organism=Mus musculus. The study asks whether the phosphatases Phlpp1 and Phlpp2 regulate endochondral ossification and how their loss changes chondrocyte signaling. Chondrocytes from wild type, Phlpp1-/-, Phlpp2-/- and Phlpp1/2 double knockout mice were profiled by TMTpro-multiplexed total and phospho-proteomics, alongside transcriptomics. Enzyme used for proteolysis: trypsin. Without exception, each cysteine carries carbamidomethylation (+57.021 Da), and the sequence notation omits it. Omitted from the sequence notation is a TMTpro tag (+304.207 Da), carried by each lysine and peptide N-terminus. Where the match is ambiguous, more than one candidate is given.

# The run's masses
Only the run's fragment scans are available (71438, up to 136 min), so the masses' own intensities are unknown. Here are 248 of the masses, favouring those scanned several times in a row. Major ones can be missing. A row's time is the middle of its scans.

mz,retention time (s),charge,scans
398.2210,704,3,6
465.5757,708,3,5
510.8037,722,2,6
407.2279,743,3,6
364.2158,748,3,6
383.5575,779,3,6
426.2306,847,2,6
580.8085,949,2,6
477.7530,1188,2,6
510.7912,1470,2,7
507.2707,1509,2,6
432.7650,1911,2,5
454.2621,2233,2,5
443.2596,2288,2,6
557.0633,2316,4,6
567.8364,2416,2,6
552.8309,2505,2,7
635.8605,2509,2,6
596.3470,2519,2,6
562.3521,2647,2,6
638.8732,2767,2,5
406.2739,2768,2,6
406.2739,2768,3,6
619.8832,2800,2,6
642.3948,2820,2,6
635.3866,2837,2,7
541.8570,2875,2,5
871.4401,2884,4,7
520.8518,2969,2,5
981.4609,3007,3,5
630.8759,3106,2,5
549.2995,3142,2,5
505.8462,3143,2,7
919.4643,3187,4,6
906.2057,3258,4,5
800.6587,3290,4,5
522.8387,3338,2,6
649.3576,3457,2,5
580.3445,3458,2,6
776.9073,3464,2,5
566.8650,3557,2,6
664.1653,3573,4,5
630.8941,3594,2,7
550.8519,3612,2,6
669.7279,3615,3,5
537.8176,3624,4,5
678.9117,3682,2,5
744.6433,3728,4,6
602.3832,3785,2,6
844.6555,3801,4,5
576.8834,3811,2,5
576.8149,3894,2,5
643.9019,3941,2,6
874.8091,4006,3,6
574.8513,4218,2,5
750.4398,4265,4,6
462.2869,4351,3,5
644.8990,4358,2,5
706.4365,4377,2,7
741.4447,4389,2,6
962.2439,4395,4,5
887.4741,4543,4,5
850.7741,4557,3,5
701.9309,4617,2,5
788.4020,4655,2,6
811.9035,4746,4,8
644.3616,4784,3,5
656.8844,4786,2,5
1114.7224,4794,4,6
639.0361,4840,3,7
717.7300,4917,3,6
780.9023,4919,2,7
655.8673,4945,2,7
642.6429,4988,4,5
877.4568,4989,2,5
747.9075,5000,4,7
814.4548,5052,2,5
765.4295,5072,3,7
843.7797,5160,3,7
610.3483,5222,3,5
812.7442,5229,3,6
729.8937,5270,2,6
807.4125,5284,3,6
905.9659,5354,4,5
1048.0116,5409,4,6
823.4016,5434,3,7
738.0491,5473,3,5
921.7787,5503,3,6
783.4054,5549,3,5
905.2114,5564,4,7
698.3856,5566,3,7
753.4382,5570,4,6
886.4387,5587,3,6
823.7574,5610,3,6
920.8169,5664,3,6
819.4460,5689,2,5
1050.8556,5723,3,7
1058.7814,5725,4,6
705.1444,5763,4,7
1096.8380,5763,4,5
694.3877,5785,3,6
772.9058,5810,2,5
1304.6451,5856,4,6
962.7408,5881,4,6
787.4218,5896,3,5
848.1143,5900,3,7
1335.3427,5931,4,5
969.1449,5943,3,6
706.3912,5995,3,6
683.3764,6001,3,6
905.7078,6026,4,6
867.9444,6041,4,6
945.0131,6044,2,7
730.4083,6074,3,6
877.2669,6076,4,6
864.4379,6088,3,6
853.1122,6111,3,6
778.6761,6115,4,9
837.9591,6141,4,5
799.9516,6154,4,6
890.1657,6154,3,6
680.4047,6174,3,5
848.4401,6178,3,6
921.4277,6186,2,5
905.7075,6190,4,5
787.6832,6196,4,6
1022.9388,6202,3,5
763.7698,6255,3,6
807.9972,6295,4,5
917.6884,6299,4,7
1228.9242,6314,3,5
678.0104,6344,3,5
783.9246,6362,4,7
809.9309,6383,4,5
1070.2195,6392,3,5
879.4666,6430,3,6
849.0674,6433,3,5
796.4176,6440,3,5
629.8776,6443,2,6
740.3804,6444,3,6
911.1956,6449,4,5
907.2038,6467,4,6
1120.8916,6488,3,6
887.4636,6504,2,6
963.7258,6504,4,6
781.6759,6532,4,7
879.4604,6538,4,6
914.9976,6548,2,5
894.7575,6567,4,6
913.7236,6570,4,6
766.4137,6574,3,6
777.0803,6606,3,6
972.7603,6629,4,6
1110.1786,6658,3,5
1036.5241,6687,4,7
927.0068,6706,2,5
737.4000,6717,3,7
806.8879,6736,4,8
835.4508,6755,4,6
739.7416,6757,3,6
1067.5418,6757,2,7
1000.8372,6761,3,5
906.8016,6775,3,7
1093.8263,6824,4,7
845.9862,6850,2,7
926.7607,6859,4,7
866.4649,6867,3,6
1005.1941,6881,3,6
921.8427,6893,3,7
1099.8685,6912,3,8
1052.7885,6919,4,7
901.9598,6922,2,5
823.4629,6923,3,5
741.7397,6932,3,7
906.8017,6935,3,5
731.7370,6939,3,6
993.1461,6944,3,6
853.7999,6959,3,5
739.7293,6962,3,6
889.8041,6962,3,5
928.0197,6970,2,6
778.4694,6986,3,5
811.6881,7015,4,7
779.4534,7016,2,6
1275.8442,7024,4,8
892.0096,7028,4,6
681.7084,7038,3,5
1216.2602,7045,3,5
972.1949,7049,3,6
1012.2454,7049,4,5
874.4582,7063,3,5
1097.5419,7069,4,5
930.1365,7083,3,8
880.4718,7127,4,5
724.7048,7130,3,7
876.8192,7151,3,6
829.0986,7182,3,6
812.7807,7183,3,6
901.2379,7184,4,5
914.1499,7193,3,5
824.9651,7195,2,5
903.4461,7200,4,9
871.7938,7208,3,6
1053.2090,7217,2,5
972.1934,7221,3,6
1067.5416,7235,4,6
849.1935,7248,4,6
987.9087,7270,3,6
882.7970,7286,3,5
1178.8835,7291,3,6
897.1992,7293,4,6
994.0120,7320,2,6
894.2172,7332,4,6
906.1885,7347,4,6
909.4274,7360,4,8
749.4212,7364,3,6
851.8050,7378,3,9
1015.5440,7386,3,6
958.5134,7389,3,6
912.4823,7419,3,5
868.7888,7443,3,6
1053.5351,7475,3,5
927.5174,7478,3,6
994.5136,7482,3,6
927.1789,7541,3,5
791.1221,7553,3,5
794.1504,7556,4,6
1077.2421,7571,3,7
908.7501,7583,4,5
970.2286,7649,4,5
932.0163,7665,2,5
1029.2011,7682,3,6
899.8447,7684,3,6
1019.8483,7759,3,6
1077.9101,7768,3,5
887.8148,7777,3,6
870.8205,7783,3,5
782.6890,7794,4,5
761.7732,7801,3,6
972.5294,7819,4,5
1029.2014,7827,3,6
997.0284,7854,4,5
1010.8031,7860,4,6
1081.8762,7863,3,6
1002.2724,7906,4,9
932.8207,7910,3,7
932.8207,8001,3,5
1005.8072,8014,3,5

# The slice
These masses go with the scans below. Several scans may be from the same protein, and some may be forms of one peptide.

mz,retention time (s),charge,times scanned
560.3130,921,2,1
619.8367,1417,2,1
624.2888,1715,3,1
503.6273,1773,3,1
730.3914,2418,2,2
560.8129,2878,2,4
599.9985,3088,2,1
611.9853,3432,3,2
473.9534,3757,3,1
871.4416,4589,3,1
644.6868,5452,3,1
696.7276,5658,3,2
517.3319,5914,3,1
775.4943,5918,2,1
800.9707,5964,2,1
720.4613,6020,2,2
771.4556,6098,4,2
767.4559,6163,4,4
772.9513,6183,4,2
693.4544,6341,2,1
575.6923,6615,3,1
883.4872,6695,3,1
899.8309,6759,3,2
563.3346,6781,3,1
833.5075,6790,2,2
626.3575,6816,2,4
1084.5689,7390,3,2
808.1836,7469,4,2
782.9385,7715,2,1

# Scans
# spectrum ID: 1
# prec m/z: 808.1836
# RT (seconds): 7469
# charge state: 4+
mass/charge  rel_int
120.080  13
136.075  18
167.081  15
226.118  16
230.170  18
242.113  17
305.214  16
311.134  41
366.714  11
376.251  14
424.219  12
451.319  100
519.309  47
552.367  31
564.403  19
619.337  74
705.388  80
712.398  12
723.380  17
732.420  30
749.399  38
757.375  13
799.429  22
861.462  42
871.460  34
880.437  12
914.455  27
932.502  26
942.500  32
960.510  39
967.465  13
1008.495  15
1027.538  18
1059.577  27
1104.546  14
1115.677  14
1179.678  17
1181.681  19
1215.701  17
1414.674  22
Putative peptide: AQDIEAGDGTTSVVIIAGSLLDSCTK
Probability correct: 90%
Protein: T-complex protein 1 subunit delta (Cct4, P80315)
Assignments: y1 at 451.319, b3 at 619.337, b5 at 861.462, y2 at 552.367, b4 at 732.420, y5 at 914.455, b6 at 932.502, y4 at 799.429, y6 at 1027.538, cleaved tag at 305.214, b1 at 376.251, b8 at 1104.546, y3 at 712.398

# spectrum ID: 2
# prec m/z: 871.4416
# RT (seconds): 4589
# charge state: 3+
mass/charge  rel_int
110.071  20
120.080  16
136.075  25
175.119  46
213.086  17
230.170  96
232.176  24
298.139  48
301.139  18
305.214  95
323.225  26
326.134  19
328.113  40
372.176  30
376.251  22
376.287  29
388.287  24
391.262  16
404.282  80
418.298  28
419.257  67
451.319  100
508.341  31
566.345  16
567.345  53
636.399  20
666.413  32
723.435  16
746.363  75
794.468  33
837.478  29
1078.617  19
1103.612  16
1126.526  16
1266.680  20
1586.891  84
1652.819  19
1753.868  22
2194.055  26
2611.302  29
Putative peptide: no reliable match

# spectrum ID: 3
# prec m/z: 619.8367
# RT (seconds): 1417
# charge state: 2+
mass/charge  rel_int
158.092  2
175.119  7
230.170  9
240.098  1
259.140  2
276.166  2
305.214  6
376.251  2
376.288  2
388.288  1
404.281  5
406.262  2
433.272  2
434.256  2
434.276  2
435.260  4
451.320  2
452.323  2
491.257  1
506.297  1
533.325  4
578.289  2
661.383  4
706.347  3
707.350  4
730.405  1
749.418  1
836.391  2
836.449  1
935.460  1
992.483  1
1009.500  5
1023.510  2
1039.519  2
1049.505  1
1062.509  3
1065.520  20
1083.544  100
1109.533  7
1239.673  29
Putative peptide: VEQSSQTR
Probability correct: 90%
Protein: OTU domain-containing protein 4 (Otud4, B2RRE7)
Assignments: y1 at 175.119, cleaved tag at 305.214, b1 at 404.281, b2 at 533.325, b3 at 661.383, y6 at 706.347, y2-NH3 at 259.140, y1-NH3 at 158.092, y5 at 578.289, y2 at 276.166, a1 at 376.288, y4 at 491.257, b4-H2O at 730.405

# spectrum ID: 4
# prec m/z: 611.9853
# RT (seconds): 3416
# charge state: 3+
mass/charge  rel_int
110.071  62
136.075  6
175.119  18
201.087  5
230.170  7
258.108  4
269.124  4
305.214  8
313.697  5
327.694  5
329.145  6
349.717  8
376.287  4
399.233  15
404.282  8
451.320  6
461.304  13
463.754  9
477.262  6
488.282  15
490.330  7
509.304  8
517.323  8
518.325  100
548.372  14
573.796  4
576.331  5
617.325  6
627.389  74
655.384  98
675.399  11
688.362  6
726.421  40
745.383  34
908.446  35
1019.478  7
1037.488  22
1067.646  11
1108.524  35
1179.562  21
Putative peptide: VGGHAAEYGAEALER
Probability correct: 99%
Protein: Hemoglobin subunit alpha (HBA, P01966, Bos taurus) (or a close relative), a common contaminant
Assignments: b3 at 518.325, b4 at 655.384, a4 at 627.389, immonium H at 110.071, b5 at 726.421, y10 at 1108.524, y8 at 908.446, y7 at 745.383, y9 at 1037.488, y11 at 1179.562, y1 at 175.119, y4 at 488.282, b6++ at 399.233, b2 at 461.304, b7++ at 463.754, b1 at 404.282, cleaved tag at 305.214, y9-H2O at 1019.478, a3 at 490.330, y6 at 688.362, int GAEA at 329.145, immonium Y at 136.075, y5 at 617.325, int AE at 201.087, a1 at 376.287, b9++ at 573.796, int GAE at 258.108

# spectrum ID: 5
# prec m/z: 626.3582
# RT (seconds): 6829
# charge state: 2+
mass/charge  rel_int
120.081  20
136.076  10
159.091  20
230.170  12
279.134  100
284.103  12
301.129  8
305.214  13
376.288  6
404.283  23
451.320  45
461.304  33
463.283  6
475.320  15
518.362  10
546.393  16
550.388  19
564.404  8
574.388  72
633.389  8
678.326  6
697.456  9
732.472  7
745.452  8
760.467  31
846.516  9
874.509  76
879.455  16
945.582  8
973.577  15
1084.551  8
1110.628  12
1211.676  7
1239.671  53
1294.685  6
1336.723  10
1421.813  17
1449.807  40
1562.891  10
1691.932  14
Putative peptide: unassigned

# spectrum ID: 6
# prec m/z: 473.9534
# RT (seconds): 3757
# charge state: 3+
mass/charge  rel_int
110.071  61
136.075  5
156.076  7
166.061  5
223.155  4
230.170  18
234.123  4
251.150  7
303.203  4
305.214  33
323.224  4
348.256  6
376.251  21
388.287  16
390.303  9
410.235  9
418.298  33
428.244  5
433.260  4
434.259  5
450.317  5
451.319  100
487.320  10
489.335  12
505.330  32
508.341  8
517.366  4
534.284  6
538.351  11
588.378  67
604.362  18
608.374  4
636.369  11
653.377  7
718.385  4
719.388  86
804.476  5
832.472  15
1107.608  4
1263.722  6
Putative peptide: ALDDLHK
Probability correct: 99%
Protein: Transcription factor JunB (Junb, P09450)
Assignments: y1 at 451.319, b4 at 719.388, y2 at 588.378, immonium H at 110.071, cleaved tag at 305.214, b1 at 376.251, b3 at 604.362, b5 at 832.472, b2 at 489.335, int LH at 251.150, a1 at 348.256, a5 at 804.476, int LH-CO at 223.155

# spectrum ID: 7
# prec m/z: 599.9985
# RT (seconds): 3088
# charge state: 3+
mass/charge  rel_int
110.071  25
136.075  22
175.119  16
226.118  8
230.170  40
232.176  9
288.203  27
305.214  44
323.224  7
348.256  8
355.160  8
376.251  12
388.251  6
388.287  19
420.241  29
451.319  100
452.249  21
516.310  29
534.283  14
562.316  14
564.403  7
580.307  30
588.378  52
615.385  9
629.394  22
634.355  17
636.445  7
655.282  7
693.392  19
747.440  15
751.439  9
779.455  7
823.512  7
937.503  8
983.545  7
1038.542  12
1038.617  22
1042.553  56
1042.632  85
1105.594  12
Putative peptide: M[+15.9949]QLPAGEYHK
Probability correct: 99%
Protein: Vitamin K-dependent gamma-carboxylase (Ggcx, Q9QYC7)
Assignments: y1 at 451.319, y2 at 588.378, cleaved tag at 305.214, b2 at 580.307, b2-CH4SO at 516.310, immonium H at 110.071, immonium Y at 136.075, b3-CH4SO at 629.394, b1 at 452.249, b3 at 693.392, y7 at 1105.594, y3 at 751.439, int PAG at 226.118, int PAGE at 355.160, y5 at 937.503, b7-CH4SO at 983.545, int PAGEYH at 655.282

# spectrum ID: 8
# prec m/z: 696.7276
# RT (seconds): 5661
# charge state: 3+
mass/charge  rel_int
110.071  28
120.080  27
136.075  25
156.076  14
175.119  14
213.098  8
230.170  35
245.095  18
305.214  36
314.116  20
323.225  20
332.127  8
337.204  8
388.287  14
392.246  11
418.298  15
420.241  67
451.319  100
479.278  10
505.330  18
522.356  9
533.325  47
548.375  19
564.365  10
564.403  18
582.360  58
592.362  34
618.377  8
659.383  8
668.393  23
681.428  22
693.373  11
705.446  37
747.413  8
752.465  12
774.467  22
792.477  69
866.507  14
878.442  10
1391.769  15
Putative peptide: SSLLSPM[+15.9949]SVNAVMK
Probability correct: 80%
Competing matches: SSLLSP[+15.9949]MSVNAVMK, 15%
The doubt is over which residue is modified.
Protein: T-complex protein 1 subunit delta (Cct4, P80315)
Assignments for the leading candidate: y1 at 451.319, b5 at 792.477, y2 at 582.360, b4 at 705.446, cleaved tag at 305.214, b3 at 592.362, y3 at 681.428, b5-H2O at 774.467, int SPM[+15.9949]-H2O at 314.116, int PM[+15.9949] at 245.095, y5 at 866.507, y4 at 752.465, b1 at 392.246, a3 at 564.365, b2 at 479.278, int SPM[+15.9949] at 332.127

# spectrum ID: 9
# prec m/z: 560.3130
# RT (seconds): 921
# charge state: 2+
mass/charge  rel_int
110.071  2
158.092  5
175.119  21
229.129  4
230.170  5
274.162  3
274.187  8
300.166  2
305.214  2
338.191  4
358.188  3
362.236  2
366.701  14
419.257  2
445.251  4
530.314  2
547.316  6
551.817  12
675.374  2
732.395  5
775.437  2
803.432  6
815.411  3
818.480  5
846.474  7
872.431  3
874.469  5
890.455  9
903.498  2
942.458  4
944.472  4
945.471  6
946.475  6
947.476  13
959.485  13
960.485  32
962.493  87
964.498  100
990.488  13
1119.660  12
Putative peptide: GGQQGAAAR
Probability correct: 90%
Protein: Homeobox protein MOX-2 (Meox2, P32443)
Assignments: y1 at 175.119, a7 at 846.474, b6 at 803.432, b3 at 547.316, y1-NH3 at 158.092, b5 at 732.395, b7 at 874.469, y5 at 445.251, y2-NH3 at 229.129, b4 at 675.374, y3-NH3 at 300.166, a6 at 775.437, b2 at 419.257, b1 at 362.236, cleaved tag at 305.214

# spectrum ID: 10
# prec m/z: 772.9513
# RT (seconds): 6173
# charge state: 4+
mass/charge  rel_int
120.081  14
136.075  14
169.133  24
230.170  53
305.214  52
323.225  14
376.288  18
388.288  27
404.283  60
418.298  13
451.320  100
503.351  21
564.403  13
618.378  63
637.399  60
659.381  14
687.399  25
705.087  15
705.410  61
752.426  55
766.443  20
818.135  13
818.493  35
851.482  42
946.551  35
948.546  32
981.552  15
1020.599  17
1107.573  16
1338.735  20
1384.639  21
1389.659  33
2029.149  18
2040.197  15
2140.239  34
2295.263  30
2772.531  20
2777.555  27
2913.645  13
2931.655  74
Putative peptide: unidentified

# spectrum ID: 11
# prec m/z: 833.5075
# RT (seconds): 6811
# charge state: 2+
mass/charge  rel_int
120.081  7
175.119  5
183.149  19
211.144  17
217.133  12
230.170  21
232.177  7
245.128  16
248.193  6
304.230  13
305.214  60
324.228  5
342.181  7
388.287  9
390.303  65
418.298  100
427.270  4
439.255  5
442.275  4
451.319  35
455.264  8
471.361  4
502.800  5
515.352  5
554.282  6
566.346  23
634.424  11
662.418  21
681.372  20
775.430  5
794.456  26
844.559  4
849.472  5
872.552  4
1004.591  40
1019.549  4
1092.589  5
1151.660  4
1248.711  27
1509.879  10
Putative peptide: LPFPIIDDK
Probability correct: 99%
Protein: Peroxiredoxin-6 (Prdx6, O08709)
Assignments: b1 at 418.298, a1 at 390.303, cleaved tag at 305.214, y6 at 1004.591, y1 at 451.319, y8 at 1248.711, y4 at 794.456, y2 at 566.346, b3 at 662.418, y3 at 681.372, int PI-CO at 183.149, int PI at 211.144, int PF at 245.128, int PF-CO at 217.133, a3 at 634.424, int PFPI at 455.264, immonium F at 120.081, int PFP at 342.181, int PIIDD at 554.282, int PII at 324.228, b2 at 515.352, int PIID at 439.255, y6++ at 502.800, y7 at 1151.660, a5 at 844.559, b5 at 872.552

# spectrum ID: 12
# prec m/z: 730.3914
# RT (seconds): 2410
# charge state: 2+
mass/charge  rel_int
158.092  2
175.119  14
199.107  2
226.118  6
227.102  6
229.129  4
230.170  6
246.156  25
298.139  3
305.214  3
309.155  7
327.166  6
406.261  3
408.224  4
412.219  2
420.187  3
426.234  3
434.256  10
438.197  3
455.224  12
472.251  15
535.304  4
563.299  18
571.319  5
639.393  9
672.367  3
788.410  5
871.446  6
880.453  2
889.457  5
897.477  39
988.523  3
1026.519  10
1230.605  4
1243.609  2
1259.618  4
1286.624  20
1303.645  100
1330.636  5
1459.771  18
Putative peptide: EEPQTVPEAR
Probability correct: 99%
Protein: Transcription factor JunB (Junb, P09450)
Assignments: y8 at 897.477, y2 at 246.156, prec at 1459.771, b2 at 563.299, y4 at 472.251, y1 at 175.119, y4-NH3 at 455.224, y9 at 1026.519, b1 at 434.256, int PQT-H2O at 309.155, int PQT at 327.166, int PQ at 226.118, int EP at 227.102, b5-H2O at 871.446, b4 at 788.410, y5 at 571.319, b5 at 889.457, y2-NH3 at 229.129, a2 at 535.304, a1 at 406.261, int PEA at 298.139, y6 at 672.367, int PQTV at 426.234, cleaved tag at 305.214, b6 at 988.523, int EP-CO at 199.107, y1-NH3 at 158.092, y8-NH3 at 880.453

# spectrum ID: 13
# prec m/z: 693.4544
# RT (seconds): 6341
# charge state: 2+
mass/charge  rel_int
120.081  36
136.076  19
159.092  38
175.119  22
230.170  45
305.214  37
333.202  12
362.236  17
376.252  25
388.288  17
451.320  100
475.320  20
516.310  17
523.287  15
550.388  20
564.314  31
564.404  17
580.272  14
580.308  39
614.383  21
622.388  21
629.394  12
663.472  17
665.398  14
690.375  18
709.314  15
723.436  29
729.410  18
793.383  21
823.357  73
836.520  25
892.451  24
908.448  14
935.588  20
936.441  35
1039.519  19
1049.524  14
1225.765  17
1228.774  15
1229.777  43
Putative peptide: GLFTLVK
Probability correct: 99%
Protein: Rab GTPase-activating protein 1-like (Rabgap1l, A6H6A9)
Assignments: y1 at 451.320, cleaved tag at 305.214, immonium F at 120.081, b4 at 723.436, b5 at 836.520, b3 at 622.388, b2 at 475.320, b6 at 935.588, y2 at 550.388, y3 at 663.472, b1 at 362.236

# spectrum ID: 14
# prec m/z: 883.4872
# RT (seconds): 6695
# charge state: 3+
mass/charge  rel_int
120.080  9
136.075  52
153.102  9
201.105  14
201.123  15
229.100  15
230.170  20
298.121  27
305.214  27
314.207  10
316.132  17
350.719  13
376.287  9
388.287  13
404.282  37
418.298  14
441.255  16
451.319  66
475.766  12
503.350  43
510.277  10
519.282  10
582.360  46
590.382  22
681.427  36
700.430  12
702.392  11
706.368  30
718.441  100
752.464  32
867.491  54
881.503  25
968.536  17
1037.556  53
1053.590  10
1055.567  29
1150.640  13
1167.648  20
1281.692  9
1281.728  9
Putative peptide: VVSQYSSLLSPMSVNAVMK
Probability correct: 90%
Protein: T-complex protein 1 subunit delta (Cct4, P80315)
Assignments: b4 at 718.441, y1 at 451.319, b7-H2O at 1037.556, immonium Y at 136.075, y2 at 582.360, b2 at 503.350, b1 at 404.282, y3 at 681.427, y4 at 752.464, b7 at 1055.567, cleaved tag at 305.214, int SPM-H2O at 298.121, b5 at 881.503, b3 at 590.382, int SPM at 316.132, b6 at 968.536, int PM at 229.100, int SL at 201.123, int PM-CO at 201.105, b8-H2O at 1150.640, b4-H2O at 700.430, int SLL at 314.207, b9 at 1281.728, a1 at 376.287

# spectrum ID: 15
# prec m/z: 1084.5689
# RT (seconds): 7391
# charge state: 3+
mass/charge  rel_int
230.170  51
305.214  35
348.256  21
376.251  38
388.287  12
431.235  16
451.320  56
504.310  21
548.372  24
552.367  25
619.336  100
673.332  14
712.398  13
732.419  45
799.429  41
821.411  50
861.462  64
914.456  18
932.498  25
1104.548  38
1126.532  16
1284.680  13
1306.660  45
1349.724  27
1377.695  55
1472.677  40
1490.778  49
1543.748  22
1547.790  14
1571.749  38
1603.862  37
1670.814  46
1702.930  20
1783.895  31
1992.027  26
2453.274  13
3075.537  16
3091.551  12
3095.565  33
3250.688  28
Compared with scan 1, the neutral mass is about 21.98 Da heavier. Shared peaks include that scan's b4, b5, b6, y1, y2, y3, y4 and y5. Shifted by that mass: scan 1's b8 to 1126.532.
Putative peptide: AQDIEAGDGTTSVVIIAGSLLDSCTK with a sodium ion in place of a proton (+21.982 Da); the site is not settled
Probability correct: 90%
Protein: T-complex protein 1 subunit delta (Cct4, P80315)
Assignments: b3 at 619.336, b5 at 861.462, y1 at 451.320, b14 at 1670.814, b4 at 732.419, y4 at 799.429, b12 at 1472.677, b13 at 1571.749, b1 at 376.251, cleaved tag at 305.214, b15 at 1783.895, y2 at 552.367, b6 at 932.498, a13 at 1543.748, a1 at 348.256, b2 at 504.310, y5 at 914.456, b8 at 1126.532, y3 at 712.398, b22 at 2453.274, y9 at 1284.680

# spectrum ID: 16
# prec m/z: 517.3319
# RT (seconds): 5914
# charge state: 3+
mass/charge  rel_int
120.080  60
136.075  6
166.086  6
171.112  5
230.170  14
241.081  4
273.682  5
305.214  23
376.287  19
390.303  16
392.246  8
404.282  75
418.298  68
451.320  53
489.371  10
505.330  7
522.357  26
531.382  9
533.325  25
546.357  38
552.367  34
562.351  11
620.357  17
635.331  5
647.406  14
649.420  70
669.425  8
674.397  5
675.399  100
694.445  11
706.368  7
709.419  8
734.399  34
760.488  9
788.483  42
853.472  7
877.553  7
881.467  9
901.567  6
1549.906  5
Putative peptide: LQELLPTK
Probability correct: 99%
Protein: Vitamin K-dependent gamma-carboxylase (Ggcx, Q9QYC7)
Assignments: b3 at 675.399, y3 at 649.420, b1 at 418.298, y1 at 451.320, b4 at 788.483, b2 at 546.357, y2 at 552.367, cleaved tag at 305.214, a1 at 390.303, a3 at 647.406, a4 at 760.488, b5 at 901.567

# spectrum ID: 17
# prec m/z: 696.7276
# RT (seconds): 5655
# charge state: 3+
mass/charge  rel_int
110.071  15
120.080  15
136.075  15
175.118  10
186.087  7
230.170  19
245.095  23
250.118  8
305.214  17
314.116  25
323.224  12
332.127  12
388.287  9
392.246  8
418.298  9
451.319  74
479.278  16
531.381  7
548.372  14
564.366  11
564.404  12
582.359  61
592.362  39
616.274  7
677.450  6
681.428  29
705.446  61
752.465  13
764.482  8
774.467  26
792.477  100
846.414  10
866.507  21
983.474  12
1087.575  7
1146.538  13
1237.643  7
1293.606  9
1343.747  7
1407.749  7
Against scan 14, the neutral mass is about 560.28 Da lighter. Recurring here: scan 14's y1, y2, y3 and y4.
Putative peptide: SSLLSPM[+15.9949]SVNAVMK
Probability correct: 80%
Competing matches: SSLLSP[+15.9949]MSVNAVMK, 20%
The doubt is over which residue is modified.
Protein: T-complex protein 1 subunit delta (Cct4, P80315)
Assignments for the leading candidate: b5 at 792.477, y1 at 451.319, y2 at 582.359, b4 at 705.446, b3 at 592.362, y3 at 681.428, b5-H2O at 774.467, int SPM[+15.9949]-H2O at 314.116, int PM[+15.9949] at 245.095, y5 at 866.507, cleaved tag at 305.214, b2 at 479.278, y4 at 752.465, int SPM[+15.9949] at 332.127, a3 at 564.366, b1 at 392.246, a5 at 764.482, int PM[+15.9949]SVNA at 616.274, b11 at 1407.749, b11-CH4SO at 1343.747, int NA at 186.087, a4 at 677.450

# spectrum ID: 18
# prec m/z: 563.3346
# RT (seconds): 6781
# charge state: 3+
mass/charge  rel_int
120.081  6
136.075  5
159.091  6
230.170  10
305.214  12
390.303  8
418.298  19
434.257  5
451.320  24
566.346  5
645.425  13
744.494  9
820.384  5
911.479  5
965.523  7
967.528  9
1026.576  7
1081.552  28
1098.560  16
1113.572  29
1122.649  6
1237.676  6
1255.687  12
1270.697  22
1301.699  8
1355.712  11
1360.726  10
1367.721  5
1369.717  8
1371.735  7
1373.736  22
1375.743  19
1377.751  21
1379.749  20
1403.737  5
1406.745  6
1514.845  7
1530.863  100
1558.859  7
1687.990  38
Against scan 11, the neutral mass is about 21.98 Da heavier. Shared peaks include that scan's b1, y1 and y2. Moved by the same mass: scan 11's y6 to 1026.576, y8 to 1270.697.
Putative peptide: LPFPIIDDK, carrying a sodium ion in place of a proton (+21.982 Da) at an undetermined site
Probability correct: 90%
Protein: Peroxiredoxin-6 (Prdx6, O08709)
Assignments: prec at 1687.990, y1 at 451.320, y8 at 1270.697, b1 at 418.298, cleaved tag at 305.214, a1 at 390.303, y6 at 1026.576, immonium F at 120.081, b8 at 1237.676, b7 at 1122.649, y2 at 566.346

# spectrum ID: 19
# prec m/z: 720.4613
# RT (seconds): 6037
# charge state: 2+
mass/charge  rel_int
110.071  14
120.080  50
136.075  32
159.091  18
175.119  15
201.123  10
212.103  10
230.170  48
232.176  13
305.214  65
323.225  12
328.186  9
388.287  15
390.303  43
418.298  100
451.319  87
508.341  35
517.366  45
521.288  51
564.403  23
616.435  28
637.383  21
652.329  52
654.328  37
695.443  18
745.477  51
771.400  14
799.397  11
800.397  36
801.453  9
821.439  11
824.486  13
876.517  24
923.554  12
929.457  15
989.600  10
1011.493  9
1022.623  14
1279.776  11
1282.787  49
Putative peptide: IVVEMIK
Probability correct: 99%
Protein: Exportin-5 (Xpo5, Q924C1)
Assignments: b1 at 418.298, y1 at 451.319, cleaved tag at 305.214, b4 at 745.477, b2 at 517.366, a1 at 390.303, b3 at 616.435, b5 at 876.517, y2 at 564.403, y3 at 695.443, y6 at 1022.623, y4 at 824.486, y5 at 923.554, b6 at 989.600, int VVE at 328.186

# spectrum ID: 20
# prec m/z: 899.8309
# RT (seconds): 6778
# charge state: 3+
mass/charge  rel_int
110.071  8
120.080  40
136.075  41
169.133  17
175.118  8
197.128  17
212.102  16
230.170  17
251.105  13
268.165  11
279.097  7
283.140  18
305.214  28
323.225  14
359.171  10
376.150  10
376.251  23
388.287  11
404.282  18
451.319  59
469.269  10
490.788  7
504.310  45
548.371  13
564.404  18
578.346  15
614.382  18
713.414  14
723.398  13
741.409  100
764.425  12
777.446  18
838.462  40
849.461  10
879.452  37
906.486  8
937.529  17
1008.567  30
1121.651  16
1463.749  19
Putative peptide: VSSYPVALIPGQFQEYYK
Probability correct: 99%
Protein: PHD finger protein 10 (Phf10, Q9D8M7)
Assignments: b4 at 741.409, y1 at 451.319, immonium Y at 136.075, immonium F at 120.080, b5 at 838.462, b7 at 1008.567, cleaved tag at 305.214, y9 at 1463.749, b1 at 404.282, y2 at 614.382, int PGQ at 283.140, y3 at 777.446, int PV-CO at 169.133, int PV at 197.128, b6 at 937.529, b8 at 1121.651, b3 at 578.346, a4 at 713.414, b4-H2O at 723.398, int PVA at 268.165, y4 at 906.486

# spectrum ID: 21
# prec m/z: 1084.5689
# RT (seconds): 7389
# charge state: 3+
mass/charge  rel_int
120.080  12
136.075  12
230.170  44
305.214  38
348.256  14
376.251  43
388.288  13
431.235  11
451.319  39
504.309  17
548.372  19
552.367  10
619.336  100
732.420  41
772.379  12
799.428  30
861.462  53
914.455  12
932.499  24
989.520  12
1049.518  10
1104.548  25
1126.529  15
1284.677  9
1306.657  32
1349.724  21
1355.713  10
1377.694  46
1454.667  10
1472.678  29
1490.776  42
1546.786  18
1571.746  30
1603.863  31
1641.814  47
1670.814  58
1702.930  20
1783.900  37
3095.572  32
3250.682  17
Same precursor as scan 15 and at about the same time. A modification may sit on another residue here, which would move the fragments between the two sites. Recurring here: scan 15's b2, b3, b4, b5, b6, y1, y2 and y4.
Putative peptide: AQDIEAGDGTTSVVIIAGSLLDSCTK and a sodium ion in place of a proton (+21.982 Da), position not fixed by the fragments
Probability correct: 90%
Protein: T-complex protein 1 subunit delta (Cct4, P80315)
Assignments: b3 at 619.336, b5 at 861.462, y10 at 1377.694, b1 at 376.251, y11 at 1490.776, b4 at 732.420, y1 at 451.319, cleaved tag at 305.214, y9 at 1306.657, y12 at 1603.863, y4 at 799.428, b8 at 1104.548, b6 at 932.499, y13 at 1702.930, b2 at 504.309, a1 at 348.256, b7 at 989.520, y6 at 1049.518, y2 at 552.367

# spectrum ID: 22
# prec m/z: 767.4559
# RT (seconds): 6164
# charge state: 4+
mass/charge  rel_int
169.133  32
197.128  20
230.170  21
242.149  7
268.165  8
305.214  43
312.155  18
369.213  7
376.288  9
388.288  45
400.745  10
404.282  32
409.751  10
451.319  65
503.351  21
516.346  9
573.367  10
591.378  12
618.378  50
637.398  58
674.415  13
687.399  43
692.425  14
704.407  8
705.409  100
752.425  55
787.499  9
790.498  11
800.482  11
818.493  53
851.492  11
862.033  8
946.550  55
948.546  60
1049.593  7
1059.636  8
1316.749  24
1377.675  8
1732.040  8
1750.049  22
Putative peptide: VVDSLQLTGTKPVATPVDWK
Probability correct: 99%
Protein: Peroxiredoxin-6 (Prdx6, O08709)
Assignments: b4 at 705.409, y1 at 451.319, y5 at 948.546, y2 at 637.398, y3 at 752.425, b6 at 946.550, b5 at 818.493, b3 at 618.378, cleaved tag at 305.214, b4-H2O at 687.399, b1 at 404.282, int PV-CO at 169.133, y9 at 1316.749, b2 at 503.351, int PV at 197.128, int PVD at 312.155, int TGTK at 692.425, int GTK at 591.378, b5-H2O at 800.482, y4 at 851.492, a5 at 790.498, int GTK-H2O at 573.367, a1 at 376.288, y10-NH3 at 1732.040, b7 at 1059.636, int PVA at 268.165, y6 at 1049.593, int PVAT at 369.213, int LQ at 242.149

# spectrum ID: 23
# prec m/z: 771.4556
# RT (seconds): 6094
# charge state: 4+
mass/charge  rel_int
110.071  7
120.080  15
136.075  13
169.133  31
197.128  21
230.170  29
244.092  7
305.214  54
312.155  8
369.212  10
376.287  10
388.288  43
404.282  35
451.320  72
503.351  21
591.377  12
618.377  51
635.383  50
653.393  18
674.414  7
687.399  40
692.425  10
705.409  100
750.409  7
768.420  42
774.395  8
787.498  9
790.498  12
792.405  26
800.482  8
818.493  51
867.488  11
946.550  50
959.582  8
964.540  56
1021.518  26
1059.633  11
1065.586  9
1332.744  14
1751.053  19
Against scan 22, the neutral mass is about 16.00 Da heavier. Shared peaks include scan 22's b1, b2, b3, b4, b5, b6, b7 and y1. Moved by the same mass: that scan's y2 to 653.393, y3 to 768.420, y4 to 867.488, y5 to 964.540, y6 to 1065.586.
Putative peptide: VVDSLQLTGTKPVATPVDW[+15.9949]K
Probability correct: 90%
Protein: Peroxiredoxin-6 (Prdx6, O08709)
Assignments: b4 at 705.409, y1 at 451.320, y5 at 964.540, cleaved tag at 305.214, b5 at 818.493, b3 at 618.377, y2-H2O at 635.383, b6 at 946.550, y3 at 768.420, b4-H2O at 687.399, b1 at 404.282, int PV-CO at 169.133, int PV at 197.128, b2 at 503.351, b11 at 1751.053, y2 at 653.393, y9 at 1332.744, int GTK at 591.377, a5 at 790.498, y4 at 867.488, b7 at 1059.633, int PVAT at 369.212, a1 at 376.287, int TGTK at 692.425, y6 at 1065.586, int PVD at 312.155, b5-H2O at 800.482, y3-H2O at 750.409

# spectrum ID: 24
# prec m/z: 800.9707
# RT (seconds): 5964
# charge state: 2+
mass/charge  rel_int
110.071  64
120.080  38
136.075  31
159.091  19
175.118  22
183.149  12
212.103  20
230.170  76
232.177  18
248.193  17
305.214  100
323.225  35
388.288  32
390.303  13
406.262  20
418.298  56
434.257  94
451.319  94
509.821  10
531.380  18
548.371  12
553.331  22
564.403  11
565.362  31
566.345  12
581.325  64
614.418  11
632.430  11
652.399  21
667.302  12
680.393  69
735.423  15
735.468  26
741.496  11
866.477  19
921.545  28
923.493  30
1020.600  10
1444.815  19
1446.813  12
Putative peptide: EFVWGLNK
Probability correct: 99%
Protein: Protein kinase C delta type (Prkcd, P28867) (or a close relative)
Assignments: cleaved tag at 305.214, y1 at 451.319, b1 at 434.257, b3 at 680.393, b2 at 581.325, immonium F at 120.080, y2 at 565.362, b5 at 923.493, y5 at 921.545, y4 at 735.468, a2 at 553.331, a3 at 652.399, a1 at 406.262, b4 at 866.477, immonium W at 159.091

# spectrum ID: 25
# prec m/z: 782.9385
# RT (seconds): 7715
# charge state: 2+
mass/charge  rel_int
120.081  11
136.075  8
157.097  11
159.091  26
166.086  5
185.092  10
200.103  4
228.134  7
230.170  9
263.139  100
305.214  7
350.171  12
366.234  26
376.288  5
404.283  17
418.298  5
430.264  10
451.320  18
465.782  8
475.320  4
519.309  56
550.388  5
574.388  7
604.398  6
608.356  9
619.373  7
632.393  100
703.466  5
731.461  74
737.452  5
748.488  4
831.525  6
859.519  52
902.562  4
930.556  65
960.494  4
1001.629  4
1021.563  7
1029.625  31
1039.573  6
Putative peptide: VDIVQAVWSPF
Probability correct: 99%
Protein: Vitamin K-dependent gamma-carboxylase (Ggcx, Q9QYC7)
Assignments: b3 at 632.393, y2 at 263.139, b4 at 731.461, b6 at 930.556, b2 at 519.309, b5 at 859.519, b7 at 1029.625, immonium W at 159.091, b1 at 404.283, y3 at 350.171, immonium F at 120.081, int SP-CO at 157.097, int SP at 185.092, int VQ at 228.134, cleaved tag at 305.214, a3 at 604.398, a5 at 831.525, y1 at 166.086, a1 at 376.288, a4 at 703.466, a7 at 1001.629, int QA at 200.103, a6 at 902.562

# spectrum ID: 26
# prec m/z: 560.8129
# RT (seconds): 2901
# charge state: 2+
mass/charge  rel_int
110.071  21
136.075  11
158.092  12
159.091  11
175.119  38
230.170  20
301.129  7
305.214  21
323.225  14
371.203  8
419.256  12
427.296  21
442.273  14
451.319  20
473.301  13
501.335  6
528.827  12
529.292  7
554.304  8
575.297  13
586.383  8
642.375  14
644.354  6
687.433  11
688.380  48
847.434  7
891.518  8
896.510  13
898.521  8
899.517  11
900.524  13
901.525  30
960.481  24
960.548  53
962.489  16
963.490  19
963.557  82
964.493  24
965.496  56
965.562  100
Putative peptide: GGYQHVR
Probability correct: 40%
Protein: OTU domain-containing protein 4 (Otud4, B2RRE7), if the peptide is right
Assignments: y1 at 175.119, immonium H at 110.071, cleaved tag at 305.214, b2 at 419.256, y1-NH3 at 158.092, immonium Y at 136.075, b5 at 847.434

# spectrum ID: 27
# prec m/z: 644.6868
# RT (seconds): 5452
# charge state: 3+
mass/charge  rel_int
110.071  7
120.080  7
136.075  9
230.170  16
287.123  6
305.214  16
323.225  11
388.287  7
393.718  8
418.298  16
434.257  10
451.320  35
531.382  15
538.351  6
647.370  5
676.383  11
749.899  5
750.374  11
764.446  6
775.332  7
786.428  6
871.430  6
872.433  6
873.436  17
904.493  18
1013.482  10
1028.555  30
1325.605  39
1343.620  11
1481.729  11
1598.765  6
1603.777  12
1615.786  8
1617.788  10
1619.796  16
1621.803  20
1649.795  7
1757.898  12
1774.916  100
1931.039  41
Putative peptide: EIEIDIEPTDK, carrying a sodium ion in place of a proton (+21.982 Da) at an undetermined site
Probability correct: 90%
Protein: Ubiquitin-like protein NEDD8 (Nedd8, P29595)
Assignments: y1 at 451.320, y6 at 1028.555, b5 at 904.493, cleaved tag at 305.214, b3 at 676.383, b10 at 1481.729, b1 at 434.257, y4 at 764.446, y10++ at 749.899

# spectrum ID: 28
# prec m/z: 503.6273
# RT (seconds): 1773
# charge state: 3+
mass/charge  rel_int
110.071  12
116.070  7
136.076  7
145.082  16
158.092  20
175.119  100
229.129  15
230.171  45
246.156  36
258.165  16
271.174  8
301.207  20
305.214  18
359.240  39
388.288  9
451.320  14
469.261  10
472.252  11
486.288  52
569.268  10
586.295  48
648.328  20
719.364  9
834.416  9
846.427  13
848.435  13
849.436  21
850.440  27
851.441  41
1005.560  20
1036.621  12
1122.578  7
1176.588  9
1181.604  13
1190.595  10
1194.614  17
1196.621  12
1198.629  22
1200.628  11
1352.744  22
Putative peptide: KADNPEAR
Probability correct: 99%
Protein: DNA excision repair protein ERCC-6-like (Ercc6l, Q8BHK9)
Assignments: y1 at 175.119, y5 at 586.295, y2 at 246.156, y1-NH3 at 158.092, cleaved tag at 305.214, y2-NH3 at 229.129, y4 at 472.252, y5-NH3 at 569.268

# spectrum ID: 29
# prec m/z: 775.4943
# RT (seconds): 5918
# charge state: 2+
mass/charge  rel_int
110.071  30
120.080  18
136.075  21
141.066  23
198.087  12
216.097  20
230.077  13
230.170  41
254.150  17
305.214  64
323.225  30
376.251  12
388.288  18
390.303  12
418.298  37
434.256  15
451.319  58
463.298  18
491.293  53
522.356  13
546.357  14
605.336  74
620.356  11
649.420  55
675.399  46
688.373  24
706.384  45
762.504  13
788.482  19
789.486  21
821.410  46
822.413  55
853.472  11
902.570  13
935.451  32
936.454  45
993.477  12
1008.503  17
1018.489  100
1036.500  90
Same neutral mass as scan 16, in a different charge state and at about the same time. Recurring here: that scan's b1, b2, b3, b4, y1 and y3.
Putative peptide: LQELLPTK
Probability correct: 99%
Protein: Vitamin K-dependent gamma-carboxylase (Ggcx, Q9QYC7)
Assignments: cleaved tag at 305.214, y1 at 451.319, y3 at 649.420, b3 at 675.399, b1 at 418.298, b4 at 788.482, b2 at 546.357, y4 at 762.504, a1 at 390.303

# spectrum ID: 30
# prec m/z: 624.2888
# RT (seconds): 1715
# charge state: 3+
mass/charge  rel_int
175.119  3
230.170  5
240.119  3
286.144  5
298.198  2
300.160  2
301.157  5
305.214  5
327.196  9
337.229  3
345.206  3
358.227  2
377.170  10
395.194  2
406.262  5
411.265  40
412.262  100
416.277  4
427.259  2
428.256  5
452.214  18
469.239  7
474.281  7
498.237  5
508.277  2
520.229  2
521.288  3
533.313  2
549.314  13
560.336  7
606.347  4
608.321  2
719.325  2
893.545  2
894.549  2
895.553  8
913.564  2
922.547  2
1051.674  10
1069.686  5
Putative peptide: TDSSQEAEAQANCR
Probability correct: 90%
Protein: Exportin-5 (Xpo5, Q924C1)
Assignments: cleaved tag at 305.214, b1 at 406.262, b2 at 521.288, y1 at 175.119, y4 at 520.229, y6 at 719.325, b3 at 608.321

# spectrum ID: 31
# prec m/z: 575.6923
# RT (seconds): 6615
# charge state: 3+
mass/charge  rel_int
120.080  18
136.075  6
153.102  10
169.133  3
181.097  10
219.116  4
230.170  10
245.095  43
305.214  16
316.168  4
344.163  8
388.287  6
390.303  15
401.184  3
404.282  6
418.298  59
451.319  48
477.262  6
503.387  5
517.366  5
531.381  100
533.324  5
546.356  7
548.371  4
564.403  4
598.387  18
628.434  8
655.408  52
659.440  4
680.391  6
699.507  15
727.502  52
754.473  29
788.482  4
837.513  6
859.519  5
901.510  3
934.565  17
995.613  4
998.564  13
Putative peptide: LIPVPM[+15.9949]VGFK
Probability correct: 99%
Protein: Nuclear pore complex protein Nup54 (Nup54, Q8BTS4)
Assignments: b2 at 531.381, b1 at 418.298, b4 at 727.502, y3 at 655.408, y1 at 451.319, int PM[+15.9949] at 245.095, y4 at 754.473, immonium F at 120.080, y2 at 598.387, y6-CH4SO at 934.565, cleaved tag at 305.214, a1 at 390.303, a4 at 699.507, y6 at 998.564, b3 at 628.434, int VPM[+15.9949] at 344.163, y5-CH4SO at 837.513, a2 at 503.387, int PM[+15.9949]VG at 401.184, y5 at 901.510

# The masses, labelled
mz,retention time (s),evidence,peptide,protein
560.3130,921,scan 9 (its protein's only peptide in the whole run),GGQQGAAAR,Meox2 (rests on one peptide)
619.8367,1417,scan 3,VEQSSQTR,Otud4
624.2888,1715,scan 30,TDSSQEAEAQANCR,Xpo5
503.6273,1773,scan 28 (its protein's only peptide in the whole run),KADNPEAR,Ercc6l (rests on one peptide)
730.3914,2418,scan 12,EEPQTVPEAR,Junb
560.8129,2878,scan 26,GGYQHVR (only a guess),"Otud4, if the peptide is right"
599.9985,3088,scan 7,M[+15.9949]QLPAGEYHK,Ggcx
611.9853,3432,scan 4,VGGHAAEYGAEALER,"HBA of Bos taurus (or a close relative), a contaminant"
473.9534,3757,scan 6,ALDDLHK,Junb
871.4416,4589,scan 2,unknown,-
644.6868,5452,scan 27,"EIEIDIEPTDK, carrying a sodium ion in place of a proton (+21.982 Da) at an undetermined site",Nedd8
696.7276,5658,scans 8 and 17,SSLLSPM[+15.9949]SVNAVMK (site uncertain),Cct4
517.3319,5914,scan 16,LQELLPTK,Ggcx
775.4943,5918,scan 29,LQELLPTK,Ggcx
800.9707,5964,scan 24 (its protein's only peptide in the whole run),EFVWGLNK,Prkcd (or a close relative) (rests on one peptide)
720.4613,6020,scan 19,IVVEMIK,Xpo5
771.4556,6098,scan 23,VVDSLQLTGTKPVATPVDW[+15.9949]K,Prdx6
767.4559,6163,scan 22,VVDSLQLTGTKPVATPVDWK,Prdx6
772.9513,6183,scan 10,unknown,-
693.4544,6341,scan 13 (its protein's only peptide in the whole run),GLFTLVK,Rabgap1l (rests on one peptide)
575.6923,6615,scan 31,LIPVPM[+15.9949]VGFK,Nup54
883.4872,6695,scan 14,VVSQYSSLLSPMSVNAVMK,Cct4
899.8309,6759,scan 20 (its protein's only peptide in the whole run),VSSYPVALIPGQFQEYYK,Phf10 (rests on one peptide)
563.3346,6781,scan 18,"LPFPIIDDK plus a sodium ion in place of a proton (+21.982 Da), site not determined",Prdx6
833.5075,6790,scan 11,LPFPIIDDK,Prdx6
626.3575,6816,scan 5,unknown,-
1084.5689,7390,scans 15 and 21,AQDIEAGDGTTSVVIIAGSLLDSCTK with a sodium ion in place of a proton (+21.982 Da); the site is not settled,Cct4
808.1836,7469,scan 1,AQDIEAGDGTTSVVIIAGSLLDSCTK,Cct4
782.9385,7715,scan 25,VDIVQAVWSPF,Ggcx

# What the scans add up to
- Scans 1, 8, 14, 15, 17 and 21: 3 peptides of T-complex protein 1 subunit delta (Cct4, P80315). These scans cover residues 97-122 and 175-193 of its 539 residues.
- Scans 6 and 12: 2 peptides of Transcription factor JunB (Junb, P09450). These scans cover residues 139-145 and 238-247 of its 344 residues.
- Scans 7, 16, 25 and 29: 3 peptides of Vitamin K-dependent gamma-carboxylase (Ggcx, Q9QYC7). These scans cover residues 327-334, 486-496 and 579-588 of its 757 residues.
- Scans 11, 18, 22 and 23: 2 peptides of Peroxiredoxin-6 (Prdx6, O08709). These scans cover residues 98-106 and 163-182 of its 224 residues.
- Scans 19 and 30: 2 peptides of Exportin-5 (Xpo5, Q924C1). These scans cover residues 119-125 and 209-222 of its 1204 residues.